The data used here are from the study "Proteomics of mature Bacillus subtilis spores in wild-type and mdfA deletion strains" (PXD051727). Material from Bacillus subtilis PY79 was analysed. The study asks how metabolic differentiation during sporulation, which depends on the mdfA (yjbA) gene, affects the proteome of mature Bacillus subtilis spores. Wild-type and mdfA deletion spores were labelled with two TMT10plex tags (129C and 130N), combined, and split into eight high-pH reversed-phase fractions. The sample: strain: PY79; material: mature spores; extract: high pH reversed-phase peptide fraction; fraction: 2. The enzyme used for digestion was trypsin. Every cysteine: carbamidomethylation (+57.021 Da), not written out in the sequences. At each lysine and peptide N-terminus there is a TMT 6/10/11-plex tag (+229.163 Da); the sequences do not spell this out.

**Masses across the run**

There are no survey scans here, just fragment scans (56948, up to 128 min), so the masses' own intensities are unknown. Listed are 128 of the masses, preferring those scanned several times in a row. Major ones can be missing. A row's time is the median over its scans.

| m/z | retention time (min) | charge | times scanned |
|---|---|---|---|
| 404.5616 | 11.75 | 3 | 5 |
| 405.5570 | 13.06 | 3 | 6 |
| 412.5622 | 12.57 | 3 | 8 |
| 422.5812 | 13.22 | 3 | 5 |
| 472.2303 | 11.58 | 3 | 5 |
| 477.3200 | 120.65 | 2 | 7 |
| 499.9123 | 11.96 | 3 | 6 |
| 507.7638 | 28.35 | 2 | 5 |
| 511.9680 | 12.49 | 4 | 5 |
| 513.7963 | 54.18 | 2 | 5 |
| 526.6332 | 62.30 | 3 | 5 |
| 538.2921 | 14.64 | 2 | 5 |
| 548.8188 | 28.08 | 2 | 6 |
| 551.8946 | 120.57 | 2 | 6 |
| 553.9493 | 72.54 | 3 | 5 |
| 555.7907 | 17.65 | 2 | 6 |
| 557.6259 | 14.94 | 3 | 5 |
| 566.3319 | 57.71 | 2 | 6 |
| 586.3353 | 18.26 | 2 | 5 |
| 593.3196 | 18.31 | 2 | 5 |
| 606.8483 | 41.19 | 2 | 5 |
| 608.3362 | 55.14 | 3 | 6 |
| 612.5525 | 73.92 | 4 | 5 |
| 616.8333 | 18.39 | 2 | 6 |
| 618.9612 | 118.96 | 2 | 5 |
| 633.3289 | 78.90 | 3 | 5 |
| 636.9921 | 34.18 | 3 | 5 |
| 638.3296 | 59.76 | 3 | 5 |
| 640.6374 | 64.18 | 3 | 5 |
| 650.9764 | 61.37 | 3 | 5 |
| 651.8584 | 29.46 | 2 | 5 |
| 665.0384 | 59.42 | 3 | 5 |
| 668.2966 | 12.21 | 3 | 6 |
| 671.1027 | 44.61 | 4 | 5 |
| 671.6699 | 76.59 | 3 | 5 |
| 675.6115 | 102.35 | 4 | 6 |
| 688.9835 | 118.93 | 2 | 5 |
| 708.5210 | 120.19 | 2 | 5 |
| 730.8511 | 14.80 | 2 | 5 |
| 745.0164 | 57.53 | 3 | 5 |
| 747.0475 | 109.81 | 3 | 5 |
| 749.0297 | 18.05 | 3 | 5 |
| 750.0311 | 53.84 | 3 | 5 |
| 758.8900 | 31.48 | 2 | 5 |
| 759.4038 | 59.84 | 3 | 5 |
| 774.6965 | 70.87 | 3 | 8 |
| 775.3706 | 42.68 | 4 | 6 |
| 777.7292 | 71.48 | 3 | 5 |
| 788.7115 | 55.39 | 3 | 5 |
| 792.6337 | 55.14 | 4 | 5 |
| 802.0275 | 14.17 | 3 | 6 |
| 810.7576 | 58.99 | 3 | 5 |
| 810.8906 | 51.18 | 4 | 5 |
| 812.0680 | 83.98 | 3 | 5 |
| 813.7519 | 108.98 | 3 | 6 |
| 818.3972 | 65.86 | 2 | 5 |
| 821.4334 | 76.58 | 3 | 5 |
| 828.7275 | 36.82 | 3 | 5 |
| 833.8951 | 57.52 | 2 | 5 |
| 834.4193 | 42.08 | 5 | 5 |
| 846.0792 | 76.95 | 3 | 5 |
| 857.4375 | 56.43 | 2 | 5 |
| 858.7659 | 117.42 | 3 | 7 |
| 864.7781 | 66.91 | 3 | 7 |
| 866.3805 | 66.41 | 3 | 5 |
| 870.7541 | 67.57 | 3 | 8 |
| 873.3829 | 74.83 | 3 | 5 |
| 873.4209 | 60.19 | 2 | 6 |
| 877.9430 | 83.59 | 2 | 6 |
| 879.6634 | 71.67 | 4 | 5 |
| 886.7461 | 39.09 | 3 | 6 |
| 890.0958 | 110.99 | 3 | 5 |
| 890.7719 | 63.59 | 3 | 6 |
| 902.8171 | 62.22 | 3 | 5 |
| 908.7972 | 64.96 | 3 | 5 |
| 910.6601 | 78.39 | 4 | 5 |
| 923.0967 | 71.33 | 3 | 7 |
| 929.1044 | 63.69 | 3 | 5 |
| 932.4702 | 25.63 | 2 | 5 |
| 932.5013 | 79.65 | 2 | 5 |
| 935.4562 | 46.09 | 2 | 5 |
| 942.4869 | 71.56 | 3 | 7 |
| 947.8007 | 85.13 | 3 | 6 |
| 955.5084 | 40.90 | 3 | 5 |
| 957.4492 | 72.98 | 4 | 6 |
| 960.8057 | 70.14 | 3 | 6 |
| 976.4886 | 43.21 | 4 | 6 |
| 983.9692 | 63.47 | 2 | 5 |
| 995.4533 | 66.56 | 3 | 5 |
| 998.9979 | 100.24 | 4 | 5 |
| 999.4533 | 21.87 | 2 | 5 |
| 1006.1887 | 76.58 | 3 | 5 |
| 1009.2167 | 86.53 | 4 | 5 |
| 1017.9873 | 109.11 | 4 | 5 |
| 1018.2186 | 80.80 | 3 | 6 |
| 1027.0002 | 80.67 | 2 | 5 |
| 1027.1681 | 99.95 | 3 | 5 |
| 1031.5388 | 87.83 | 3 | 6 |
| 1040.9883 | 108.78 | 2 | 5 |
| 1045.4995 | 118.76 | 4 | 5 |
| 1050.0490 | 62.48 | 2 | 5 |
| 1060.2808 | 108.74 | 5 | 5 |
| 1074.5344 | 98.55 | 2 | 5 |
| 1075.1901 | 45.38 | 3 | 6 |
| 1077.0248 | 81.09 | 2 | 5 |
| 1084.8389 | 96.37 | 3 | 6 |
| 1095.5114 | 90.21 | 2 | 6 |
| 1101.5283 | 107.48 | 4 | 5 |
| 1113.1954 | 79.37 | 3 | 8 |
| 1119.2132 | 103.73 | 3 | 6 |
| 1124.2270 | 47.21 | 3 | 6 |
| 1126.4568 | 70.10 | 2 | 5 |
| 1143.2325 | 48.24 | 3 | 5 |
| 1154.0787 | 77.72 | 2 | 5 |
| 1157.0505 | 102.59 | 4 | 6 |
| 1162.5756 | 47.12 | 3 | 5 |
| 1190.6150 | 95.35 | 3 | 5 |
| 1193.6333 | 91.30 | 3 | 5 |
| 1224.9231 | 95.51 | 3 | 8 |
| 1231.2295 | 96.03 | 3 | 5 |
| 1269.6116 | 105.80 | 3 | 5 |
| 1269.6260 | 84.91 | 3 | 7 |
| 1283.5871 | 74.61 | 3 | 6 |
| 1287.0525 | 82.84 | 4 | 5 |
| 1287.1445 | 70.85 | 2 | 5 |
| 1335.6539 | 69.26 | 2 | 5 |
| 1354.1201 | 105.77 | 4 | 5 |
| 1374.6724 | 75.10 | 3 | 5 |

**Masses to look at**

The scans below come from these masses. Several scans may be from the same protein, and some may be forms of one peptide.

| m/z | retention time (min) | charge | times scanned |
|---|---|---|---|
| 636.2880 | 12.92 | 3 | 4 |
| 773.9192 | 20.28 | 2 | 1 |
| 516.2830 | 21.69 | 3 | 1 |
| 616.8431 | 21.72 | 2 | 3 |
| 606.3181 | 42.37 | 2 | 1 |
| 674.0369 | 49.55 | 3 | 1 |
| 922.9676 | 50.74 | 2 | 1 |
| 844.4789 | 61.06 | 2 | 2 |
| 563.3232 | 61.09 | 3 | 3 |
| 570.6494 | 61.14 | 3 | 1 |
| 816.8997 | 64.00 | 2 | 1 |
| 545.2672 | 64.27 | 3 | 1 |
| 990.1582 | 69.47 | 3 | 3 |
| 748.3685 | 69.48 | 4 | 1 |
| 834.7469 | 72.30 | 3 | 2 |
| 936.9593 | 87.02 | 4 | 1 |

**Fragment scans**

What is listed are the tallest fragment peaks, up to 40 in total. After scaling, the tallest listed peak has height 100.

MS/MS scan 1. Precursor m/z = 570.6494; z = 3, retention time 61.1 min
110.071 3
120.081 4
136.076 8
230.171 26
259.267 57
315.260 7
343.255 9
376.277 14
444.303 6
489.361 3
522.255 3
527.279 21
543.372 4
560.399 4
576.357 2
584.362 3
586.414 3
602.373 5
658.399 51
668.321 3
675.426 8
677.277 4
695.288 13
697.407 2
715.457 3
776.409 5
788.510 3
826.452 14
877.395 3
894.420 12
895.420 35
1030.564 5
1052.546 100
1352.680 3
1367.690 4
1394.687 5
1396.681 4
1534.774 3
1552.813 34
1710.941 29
Peptide matches:
1. ITVDPEEVAEK, carrying a sodium ion in place of a proton (+21.982 Da) at an undetermined site (highly likely, 90%)
Source protein: Bifunctional malic/malolactic enzyme (ytsJ, O34962)
Fragment matches: 376.277 is y1, 576.357 is y3, 675.426 is y4, 826.452 is y5, 1052.546 is y7, 1367.690 is y10, 343.255 is b1, 444.303 is b2, 543.372 is b3, 658.399 is b4, 315.260 is a1, 677.277 is int PEE[+21.9819]VAE, 230.171 is whole tag

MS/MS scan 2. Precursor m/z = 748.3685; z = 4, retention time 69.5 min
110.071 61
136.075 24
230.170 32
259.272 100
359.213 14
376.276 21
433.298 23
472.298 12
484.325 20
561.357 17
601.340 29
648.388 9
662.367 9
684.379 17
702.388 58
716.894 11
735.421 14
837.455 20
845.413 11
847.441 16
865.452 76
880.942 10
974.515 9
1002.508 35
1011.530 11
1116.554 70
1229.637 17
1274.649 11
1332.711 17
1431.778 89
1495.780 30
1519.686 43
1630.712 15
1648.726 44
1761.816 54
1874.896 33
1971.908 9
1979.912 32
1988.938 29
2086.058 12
Peptide matches:
1. EIETYHNLLEGGQEDFESSGAGK and a sodium ion in place of a proton (+21.982 Da), position not fixed by the fragments (highly likely, 90%)
Source protein: Keratin, type I cytoskeletal 9 (KRT9, P35527, Homo sapiens) (or a close relative), a common contaminant
Fragment matches: 376.276 is y1, 433.298 is y2, 561.357 is y4, 648.388 is y5, 735.421 is y6, 1011.530 is y8, 1519.686 is y13, 1648.726 is y14, 1761.816 is y15, 1874.896 is y16, 1988.938 is y17, 359.213 is b1, 472.298 is b2, 601.340 is b3, 702.388 is b4, 865.452 is b5, 1002.508 is b6, 1116.554 is b7, 1229.637 is b8, 1979.912 is b15, 1630.712 is y14-H2O, 1971.908 is y17-NH3, 684.379 is b4-H2O, 847.441 is b5-H2O, 837.455 is a5, 974.515 is a6, 110.071 is imm. H, 136.075 is imm. Y, 230.170 is whole tag

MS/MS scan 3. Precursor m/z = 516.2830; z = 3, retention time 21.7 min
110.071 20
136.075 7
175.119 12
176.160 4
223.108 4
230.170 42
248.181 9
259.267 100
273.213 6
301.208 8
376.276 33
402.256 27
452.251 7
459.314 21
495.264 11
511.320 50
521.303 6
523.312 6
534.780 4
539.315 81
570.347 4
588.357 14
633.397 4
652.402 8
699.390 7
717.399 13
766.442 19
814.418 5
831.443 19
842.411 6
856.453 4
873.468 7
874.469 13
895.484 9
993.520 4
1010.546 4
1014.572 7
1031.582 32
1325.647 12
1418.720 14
Peptide matches:
1. ATHINEEM[+15.9949]K (almost certain, 99%)
Source protein: Bifunctional malic/malolactic enzyme (ytsJ, O34962)
Fragment matches: 376.276 is y1, 523.312 is y2, 301.208 is b1, 402.256 is b2, 539.315 is b3, 652.402 is b4, 766.442 is b5, 895.484 is b6, 459.314 is y2-CH4SO, 588.357 is y3-CH4SO, 717.399 is y4-CH4SO, 831.443 is y5-CH4SO, 521.303 is b3-H2O, 273.213 is a1, 511.320 is a3, 110.071 is imm. H, 230.170 is whole tag

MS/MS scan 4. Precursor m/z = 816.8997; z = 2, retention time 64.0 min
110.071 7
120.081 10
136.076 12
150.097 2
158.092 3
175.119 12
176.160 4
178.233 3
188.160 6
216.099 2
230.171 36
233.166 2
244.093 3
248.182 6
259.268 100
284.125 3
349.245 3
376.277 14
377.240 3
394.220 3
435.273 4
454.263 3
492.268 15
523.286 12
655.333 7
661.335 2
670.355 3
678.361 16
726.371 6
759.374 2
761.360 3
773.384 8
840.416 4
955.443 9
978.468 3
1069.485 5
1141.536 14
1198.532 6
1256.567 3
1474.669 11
Peptide matches:
1. FDYANDNEFIR (almost certain, 99%)
Source protein: Serine/threonine-protein kinase PrkC (prkC, O34507)
Fragment matches: 175.119 is y1, 435.273 is y3, 678.361 is y5, 978.468 is y8, 1141.536 is y9, 1256.567 is y10, 377.240 is b1, 492.268 is b2, 655.333 is b3, 726.371 is b4, 840.416 is b5, 955.443 is b6, 1069.485 is b7, 1198.532 is b8, 158.092 is y1-NH3, 661.335 is y5-NH3, 349.245 is a1, 120.081 is imm. F, 136.076 is imm. Y, 230.171 is whole tag

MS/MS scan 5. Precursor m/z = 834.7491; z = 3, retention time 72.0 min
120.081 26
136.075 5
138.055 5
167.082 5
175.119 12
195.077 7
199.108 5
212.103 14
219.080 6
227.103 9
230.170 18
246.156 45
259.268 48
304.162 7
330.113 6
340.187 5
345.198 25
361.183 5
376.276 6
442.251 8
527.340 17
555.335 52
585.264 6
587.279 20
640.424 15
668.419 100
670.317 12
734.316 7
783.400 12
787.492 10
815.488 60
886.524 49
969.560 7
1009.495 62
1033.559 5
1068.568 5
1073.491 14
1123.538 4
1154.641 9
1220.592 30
Peptide matches:
1. DPIIFAM[+15.9949]ANPNPEIM[+15.9949]PEDAR (almost certain, 99%)
Source protein: Bifunctional malic/malolactic enzyme (ytsJ, O34962)
Fragment matches: 175.119 is y1, 246.156 is y2, 361.183 is y3, 587.279 is y5, 734.316 is y6, 1073.491 is y9, 345.198 is b1, 442.251 is b2, 555.335 is b3, 668.419 is b4, 815.488 is b5, 886.524 is b6, 1033.559 is b7, 670.317 is y6-CH4SO, 783.400 is y7-CH4SO, 1009.495 is y9-CH4SO, 1123.538 is y10-CH4SO, 585.264 is y10-H2O++, 1220.592 is y11-CH4SO, 969.560 is b7-CH4SO, 1154.641 is b9-CH4SO, 527.340 is a3, 640.424 is a4, 787.492 is a5, 199.108 is int PE-CO, 212.103 is int NP, 219.080 is int AM[+15.9949], 227.103 is int PE, 340.187 is int PEI, 120.081 is imm. F, 230.170 is whole tag

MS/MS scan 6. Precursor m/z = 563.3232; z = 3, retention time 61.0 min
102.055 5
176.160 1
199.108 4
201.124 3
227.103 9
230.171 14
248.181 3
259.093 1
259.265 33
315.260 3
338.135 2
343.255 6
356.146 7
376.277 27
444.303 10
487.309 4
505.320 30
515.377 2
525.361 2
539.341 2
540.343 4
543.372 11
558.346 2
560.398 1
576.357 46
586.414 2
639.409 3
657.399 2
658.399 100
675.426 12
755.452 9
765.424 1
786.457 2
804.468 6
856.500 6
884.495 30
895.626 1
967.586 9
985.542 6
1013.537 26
Relative to scan 1, the neutral mass is about 21.98 Da lighter. Recurring here: scan 1's b1, b2, b3, b4, y1, y3 and y4. Shifted by that mass: scan 1's y5 to 804.468.
Peptide matches:
1. ITVDPEEVAEK (almost certain, 99%)
Source protein: Bifunctional malic/malolactic enzyme (ytsJ, O34962)
Fragment matches: 376.277 is y1, 505.320 is y2, 576.357 is y3, 675.426 is y4, 804.468 is y5, 343.255 is b1, 444.303 is b2, 543.372 is b3, 658.399 is b4, 755.452 is b5, 884.495 is b6, 1013.537 is b7, 487.309 is y2-H2O, 558.346 is y3-H2O, 786.457 is y5-H2O, 525.361 is b3-H2O, 315.260 is a1, 515.377 is a3, 856.500 is a6, 985.542 is a7, 199.108 is int PE-CO, 201.124 is int TV, 227.103 is int PE, 259.093 is int EE, 338.135 is int PEE-H2O, 356.146 is int PEE, 102.055 is imm. E, 230.171 is whole tag

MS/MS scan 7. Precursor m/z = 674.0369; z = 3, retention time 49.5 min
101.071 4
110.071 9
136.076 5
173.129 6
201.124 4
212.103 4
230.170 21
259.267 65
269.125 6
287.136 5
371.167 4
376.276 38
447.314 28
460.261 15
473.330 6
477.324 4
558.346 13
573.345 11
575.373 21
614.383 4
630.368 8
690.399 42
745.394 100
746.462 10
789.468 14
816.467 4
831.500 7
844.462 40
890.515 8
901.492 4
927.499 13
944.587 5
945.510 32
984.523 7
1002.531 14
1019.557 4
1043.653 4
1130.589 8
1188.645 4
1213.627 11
Peptide matches:
1. TEIGDVTGQTVDQAK (almost certain, 99%)
Source protein: Serine/threonine-protein kinase PrkC (prkC, O34507)
Fragment matches: 376.276 is y1, 447.314 is y2, 575.373 is y3, 690.399 is y4, 789.468 is y5, 890.515 is y6, 460.261 is b2, 573.345 is b3, 630.368 is b4, 745.394 is b5, 844.462 is b6, 945.510 is b7, 1002.531 is b8, 1130.589 is b9, 558.346 is y3-NH3, 927.499 is b7-H2O, 984.523 is b8-H2O, 1213.627 is b10-H2O, 816.467 is a6, 173.129 is int VT-CO, 201.124 is int VT, 269.125 is int TGQ-H2O, 287.136 is int TGQ, 101.071 is imm. Q, 230.170 is whole tag

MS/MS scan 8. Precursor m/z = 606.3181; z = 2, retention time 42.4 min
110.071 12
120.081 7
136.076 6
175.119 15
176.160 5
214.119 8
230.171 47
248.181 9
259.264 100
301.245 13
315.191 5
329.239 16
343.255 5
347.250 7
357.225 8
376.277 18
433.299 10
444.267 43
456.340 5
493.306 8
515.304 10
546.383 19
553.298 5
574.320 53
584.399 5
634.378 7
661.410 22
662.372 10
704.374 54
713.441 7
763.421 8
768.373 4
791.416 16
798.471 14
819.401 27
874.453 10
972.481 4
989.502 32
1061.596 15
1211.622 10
Peptide matches:
1. VN[+0.9840]AFEM[+15.9949]VR (almost certain, 99%)
Source protein: YpdA family putative bacillithiol disulfide reductase (J5227_08705, A0A8I1WCL6)
Fragment matches: 175.119 is y1, 768.373 is y6, 329.239 is b1, 444.267 is b2, 515.304 is b3, 662.372 is b4, 791.416 is b5, 357.225 is y3-CH4SO, 704.374 is y6-CH4SO, 819.401 is y7-CH4SO, 874.453 is b6-CH4SO, 301.245 is a1, 634.378 is a4, 763.421 is a5, 574.320 is precursor-CH4SO++, 120.081 is imm. F, 230.171 is whole tag

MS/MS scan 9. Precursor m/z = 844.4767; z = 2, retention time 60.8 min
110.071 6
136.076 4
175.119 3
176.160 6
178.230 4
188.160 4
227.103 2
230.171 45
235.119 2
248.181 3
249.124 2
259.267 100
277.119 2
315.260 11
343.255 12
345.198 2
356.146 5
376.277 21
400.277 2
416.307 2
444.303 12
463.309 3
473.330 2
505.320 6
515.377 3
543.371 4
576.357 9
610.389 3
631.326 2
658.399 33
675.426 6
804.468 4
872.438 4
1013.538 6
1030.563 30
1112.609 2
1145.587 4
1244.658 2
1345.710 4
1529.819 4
The same neutral mass as scan 6, at another charge and at about the same time. Recurring here: scan 6's b3, b4, b7, y1, y2, y3, y4 and y5.
Peptide matches:
1. ITVDPEEVAEK (almost certain, 99%)
Source protein: Bifunctional malic/malolactic enzyme (ytsJ, O34962)
Fragment matches: 376.277 is y1, 505.320 is y2, 576.357 is y3, 675.426 is y4, 804.468 is y5, 1030.563 is y7, 1145.587 is y8, 1244.658 is y9, 1345.710 is y10, 343.255 is b1, 444.303 is b2, 543.371 is b3, 658.399 is b4, 1013.538 is b7, 1112.609 is b8, 315.260 is a1, 416.307 is a2, 515.377 is a3, 227.103 is int PE, 356.146 is int PEE, 230.171 is whole tag

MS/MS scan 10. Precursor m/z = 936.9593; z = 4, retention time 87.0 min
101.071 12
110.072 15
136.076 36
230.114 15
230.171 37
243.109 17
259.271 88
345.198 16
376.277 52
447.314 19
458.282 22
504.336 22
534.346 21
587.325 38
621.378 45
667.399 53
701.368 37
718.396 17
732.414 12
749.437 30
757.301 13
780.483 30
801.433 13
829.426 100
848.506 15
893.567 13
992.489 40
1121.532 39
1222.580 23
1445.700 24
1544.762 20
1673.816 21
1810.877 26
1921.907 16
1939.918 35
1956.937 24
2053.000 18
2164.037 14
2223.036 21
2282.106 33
Peptide matches:
1. DIENQYETQITQIEHEVSSSGQEVQSSAK with a sodium ion in place of a proton (+21.982 Da); the site is not settled (highly likely, 90%)
Source protein: Keratin, type I cytoskeletal 9 (KRT9, P35527, Homo sapiens) (or a close relative), a common contaminant
Fragment matches: 376.277 is y1, 447.314 is y2, 534.346 is y3, 621.378 is y4, 749.437 is y5, 848.506 is y6, 1445.700 is y12, 1544.762 is y13, 1673.816 is y14, 1810.877 is y15, 1939.918 is y16, 2053.000 is y17, 2282.106 is y19, 345.198 is b1, 458.282 is b2, 587.325 is b3, 701.368 is b4, 829.426 is b5, 992.489 is b6, 1121.532 is b7, 1222.580 is b8, 732.414 is y5-NH3, 1921.907 is y16-H2O, 2164.037 is y18-NH3, 801.433 is a5, 230.114 is int TQ, 243.109 is int NQ, 101.071 is imm. Q, 110.072 is imm. H, 136.076 is imm. Y, 230.171 is whole tag

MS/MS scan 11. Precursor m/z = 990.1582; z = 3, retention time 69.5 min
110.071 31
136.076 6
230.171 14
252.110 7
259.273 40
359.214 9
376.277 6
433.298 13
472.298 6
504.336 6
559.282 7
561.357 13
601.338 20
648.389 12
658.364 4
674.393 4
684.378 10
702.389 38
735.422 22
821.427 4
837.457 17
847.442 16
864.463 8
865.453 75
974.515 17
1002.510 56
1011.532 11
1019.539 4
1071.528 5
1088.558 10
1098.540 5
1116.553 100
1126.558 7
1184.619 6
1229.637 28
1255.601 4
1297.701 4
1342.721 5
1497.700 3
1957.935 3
Compared with scan 2, the neutral mass is about 21.99 Da lighter. Shared peaks include that scan's b7, b8, y1, y2, y4, y5, y6 and y8. Shifted by that mass: that scan's b15 to 1957.935, y13 to 1497.700.
Peptide matches:
1. EIETYHNLLEGGQEDFESSGAGK (almost certain, 99%)
Source protein: Keratin, type I cytoskeletal 9 (KRT9, P35527, Homo sapiens) (or a close relative), a common contaminant
Fragment matches: 376.277 is y1, 433.298 is y2, 504.336 is y3, 561.357 is y4, 648.389 is y5, 735.422 is y6, 864.463 is y7, 1011.532 is y8, 1126.558 is y9, 1255.601 is y10, 1497.700 is y13, 359.214 is b1, 472.298 is b2, 601.338 is b3, 702.389 is b4, 865.453 is b5, 1002.510 is b6, 1116.553 is b7, 1229.637 is b8, 1342.721 is b9, 1957.935 is b15, 684.378 is b4-H2O, 847.442 is b5-H2O, 1098.540 is b7-H2O, 674.393 is a4, 837.457 is a5, 974.515 is a6, 1088.558 is a7, 252.110 is int HN, 110.071 is imm. H, 136.076 is imm. Y, 230.171 is whole tag

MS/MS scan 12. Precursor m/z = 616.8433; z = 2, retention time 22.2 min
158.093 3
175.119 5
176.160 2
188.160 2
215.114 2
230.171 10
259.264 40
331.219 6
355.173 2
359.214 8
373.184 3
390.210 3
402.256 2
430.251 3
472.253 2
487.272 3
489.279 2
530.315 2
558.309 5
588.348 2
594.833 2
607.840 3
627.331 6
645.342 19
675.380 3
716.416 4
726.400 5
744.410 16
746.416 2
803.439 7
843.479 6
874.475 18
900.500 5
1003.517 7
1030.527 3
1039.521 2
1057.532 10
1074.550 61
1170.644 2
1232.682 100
Peptide matches:
1. EAGASVVGTGR (almost certain, 99%)
Source protein: Bifunctional malic/malolactic enzyme (ytsJ, O34962)
Fragment matches: 175.119 is y1, 390.210 is y4, 489.279 is y5, 588.348 is y6, 675.380 is y7, 746.416 is y8, 803.439 is y9, 874.475 is y10, 359.214 is b1, 430.251 is b2, 487.272 is b3, 558.309 is b4, 645.342 is b5, 744.410 is b6, 843.479 is b7, 900.500 is b8, 158.093 is y1-NH3, 215.114 is y2-NH3, 373.184 is y4-NH3, 472.253 is y5-NH3, 627.331 is b5-H2O, 726.400 is b6-H2O, 331.219 is a1, 402.256 is a2, 530.315 is a4, 716.416 is a6, 607.840 is precursor-H2O++, 1232.682 is precursor, 230.171 is whole tag

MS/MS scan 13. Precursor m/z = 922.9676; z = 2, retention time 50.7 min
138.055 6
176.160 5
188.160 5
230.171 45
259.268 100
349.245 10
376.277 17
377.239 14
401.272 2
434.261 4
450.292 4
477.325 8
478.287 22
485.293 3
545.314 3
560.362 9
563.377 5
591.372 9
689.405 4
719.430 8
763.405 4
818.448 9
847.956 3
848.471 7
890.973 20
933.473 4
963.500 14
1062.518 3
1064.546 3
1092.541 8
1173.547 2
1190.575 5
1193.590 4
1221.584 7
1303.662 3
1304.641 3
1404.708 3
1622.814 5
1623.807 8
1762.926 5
Peptide matches:
1. FTIQEDEEM[+15.9949]TK (almost certain, 99%)
Source protein: Serine/threonine-protein kinase PrkC (prkC, O34507)
Fragment matches: 376.277 is y1, 477.325 is y2, 377.239 is b1, 478.287 is b2, 591.372 is b3, 719.430 is b4, 848.471 is b5, 963.500 is b6, 1092.541 is b7, 1221.584 is b8, 560.362 is y3-CH4SO, 689.405 is y4-CH4SO, 818.448 is y5-CH4SO, 933.473 is y6-CH4SO, 1062.518 is y7-CH4SO, 1190.575 is y8-CH4SO, 1303.662 is y9-CH4SO, 1404.708 is y10-CH4SO, 349.245 is a1, 450.292 is a2, 563.377 is a3, 1064.546 is a7, 1193.590 is a8, 890.973 is precursor-CH4SO++, 230.171 is whole tag

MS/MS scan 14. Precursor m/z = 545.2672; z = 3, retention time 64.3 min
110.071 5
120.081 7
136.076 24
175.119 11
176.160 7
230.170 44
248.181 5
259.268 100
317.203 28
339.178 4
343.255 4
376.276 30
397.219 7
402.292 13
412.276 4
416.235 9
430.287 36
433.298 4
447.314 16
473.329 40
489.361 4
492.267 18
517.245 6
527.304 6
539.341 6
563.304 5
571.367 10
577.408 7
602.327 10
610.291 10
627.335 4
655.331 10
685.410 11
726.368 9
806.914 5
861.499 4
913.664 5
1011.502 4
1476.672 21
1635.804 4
Peptide matches:
1. FDYANDNEFIR with an M+1 precursor (about even, 45%)
Source protein: Serine/threonine-protein kinase PrkC (prkC, O34507), if the peptide is right
Fragment matches: 175.119 is y1, 492.267 is b2, 655.331 is b3, 726.368 is b4, 627.335 is a3, 120.081 is imm. F, 136.076 is imm. Y, 230.170 is whole tag

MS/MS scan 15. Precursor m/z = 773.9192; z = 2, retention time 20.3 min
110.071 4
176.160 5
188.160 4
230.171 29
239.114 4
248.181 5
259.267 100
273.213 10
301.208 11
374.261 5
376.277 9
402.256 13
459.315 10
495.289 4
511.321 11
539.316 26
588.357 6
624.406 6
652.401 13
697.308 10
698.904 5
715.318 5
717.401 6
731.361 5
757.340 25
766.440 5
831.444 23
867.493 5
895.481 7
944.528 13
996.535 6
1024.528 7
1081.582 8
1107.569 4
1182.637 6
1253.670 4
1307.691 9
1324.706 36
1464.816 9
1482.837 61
The same neutral mass as scan 3, at another charge. The peaks in common include scan 3's b1, b2, b3, b4, b5, b6 and y1.
Peptide matches:
1. ATHINEEM[+15.9949]K (almost certain, 99%)
Source protein: Bifunctional malic/malolactic enzyme (ytsJ, O34962)
Fragment matches: 376.277 is y1, 301.208 is b1, 402.256 is b2, 539.316 is b3, 652.401 is b4, 766.440 is b5, 895.481 is b6, 1024.528 is b7, 459.315 is y2-CH4SO, 588.357 is y3-CH4SO, 717.401 is y4-CH4SO, 831.444 is y5-CH4SO, 944.528 is y6-CH4SO, 1081.582 is y7-CH4SO, 1182.637 is y8-CH4SO, 1107.569 is b8-CH4SO, 273.213 is a1, 374.261 is a2, 511.321 is a3, 624.406 is a4, 867.493 is a6, 996.535 is a7, 110.071 is imm. H, 230.171 is whole tag

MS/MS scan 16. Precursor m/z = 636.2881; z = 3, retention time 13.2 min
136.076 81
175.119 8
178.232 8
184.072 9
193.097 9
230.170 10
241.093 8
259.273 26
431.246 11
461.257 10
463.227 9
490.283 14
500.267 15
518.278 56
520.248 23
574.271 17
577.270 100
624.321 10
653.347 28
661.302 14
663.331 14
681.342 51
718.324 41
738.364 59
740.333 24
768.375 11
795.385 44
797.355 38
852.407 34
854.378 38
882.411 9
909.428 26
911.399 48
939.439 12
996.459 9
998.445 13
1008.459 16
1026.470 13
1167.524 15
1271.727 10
Peptide matches:
1. SGGSYGGGGSGGGYGGGSGSR (almost certain, 99%)
Source protein: Keratin, type I cytoskeletal 9 (KRT9, P35527, Homo sapiens) (or a close relative), a common contaminant
Fragment matches: 175.119 is y1, 463.227 is y5, 520.248 is y6, 577.270 is y7, 740.333 is y8, 797.355 is y9, 854.378 is y10, 911.399 is y11, 431.246 is b3, 518.278 is b4, 681.342 is b5, 738.364 is b6, 795.385 is b7, 852.407 is b8, 909.428 is b9, 996.459 is b10, 1167.524 is b13, 500.267 is b4-H2O, 663.331 is b5-H2O, 490.283 is a4, 653.347 is a5, 136.076 is imm. Y, 230.170 is whole tag

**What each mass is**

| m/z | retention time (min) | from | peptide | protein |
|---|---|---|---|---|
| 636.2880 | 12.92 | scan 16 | SGGSYGGGGSGGGYGGGSGSR | KRT9 of Homo sapiens (or a close relative), a contaminant |
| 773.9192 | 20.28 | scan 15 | ATHINEEM[+15.9949]K | ytsJ |
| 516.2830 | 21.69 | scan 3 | ATHINEEM[+15.9949]K | ytsJ |
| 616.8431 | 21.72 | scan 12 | EAGASVVGTGR | ytsJ |
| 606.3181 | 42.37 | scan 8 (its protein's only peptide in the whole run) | VN[+0.9840]AFEM[+15.9949]VR | YpdA family putative bacillithiol disulfide reductase (A0A8I1WCL6) (rests on one peptide) |
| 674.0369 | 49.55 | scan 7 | TEIGDVTGQTVDQAK | prkC |
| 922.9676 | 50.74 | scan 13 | FTIQEDEEM[+15.9949]TK | prkC |
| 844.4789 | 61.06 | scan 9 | ITVDPEEVAEK | ytsJ |
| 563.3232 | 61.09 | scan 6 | ITVDPEEVAEK | ytsJ |
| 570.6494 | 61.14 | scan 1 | ITVDPEEVAEK and a sodium ion in place of a proton (+21.982 Da), position not fixed by the fragments | ytsJ |
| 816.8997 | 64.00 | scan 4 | FDYANDNEFIR | prkC |
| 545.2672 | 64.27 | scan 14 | FDYANDNEFIR with an M+1 precursor (only a guess) | prkC, if the peptide is right |
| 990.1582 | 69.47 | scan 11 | EIETYHNLLEGGQEDFESSGAGK | KRT9 of Homo sapiens (or a close relative), a contaminant |
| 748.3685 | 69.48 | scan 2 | EIETYHNLLEGGQEDFESSGAGK plus a sodium ion in place of a proton (+21.982 Da), site not determined | KRT9 of Homo sapiens (or a close relative), a contaminant |
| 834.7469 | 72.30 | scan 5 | DPIIFAM[+15.9949]ANPNPEIM[+15.9949]PEDAR | ytsJ |
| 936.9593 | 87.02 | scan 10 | DIENQYETQITQIEHEVSSSGQEVQSSAK with a sodium ion in place of a proton (+21.982 Da); the site is not settled | KRT9 of Homo sapiens (or a close relative), a contaminant |

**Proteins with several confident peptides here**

- Scans 1, 3, 5, 6, 9, 12 and 15: 4 peptides of Bifunctional malic/malolactic enzyme (ytsJ, O34962). These scans cover residues 278-308, 333-341 and 391-401 of its 410 residues.
- Scans 2, 10, 11 and 16: 3 peptides of Keratin, type I cytoskeletal 9 (KRT9, P35527, Homo sapiens), a common contaminant. These scans cover residues 340-368, 450-472 and 493-513 of its 623 residues.
- Scans 4, 7 and 13: 3 peptides of Serine/threonine-protein kinase PrkC (prkC, O34507). These scans cover residues 44-54, 281-291 and 429-443 of its 648 residues. Scan 14 may belong here too.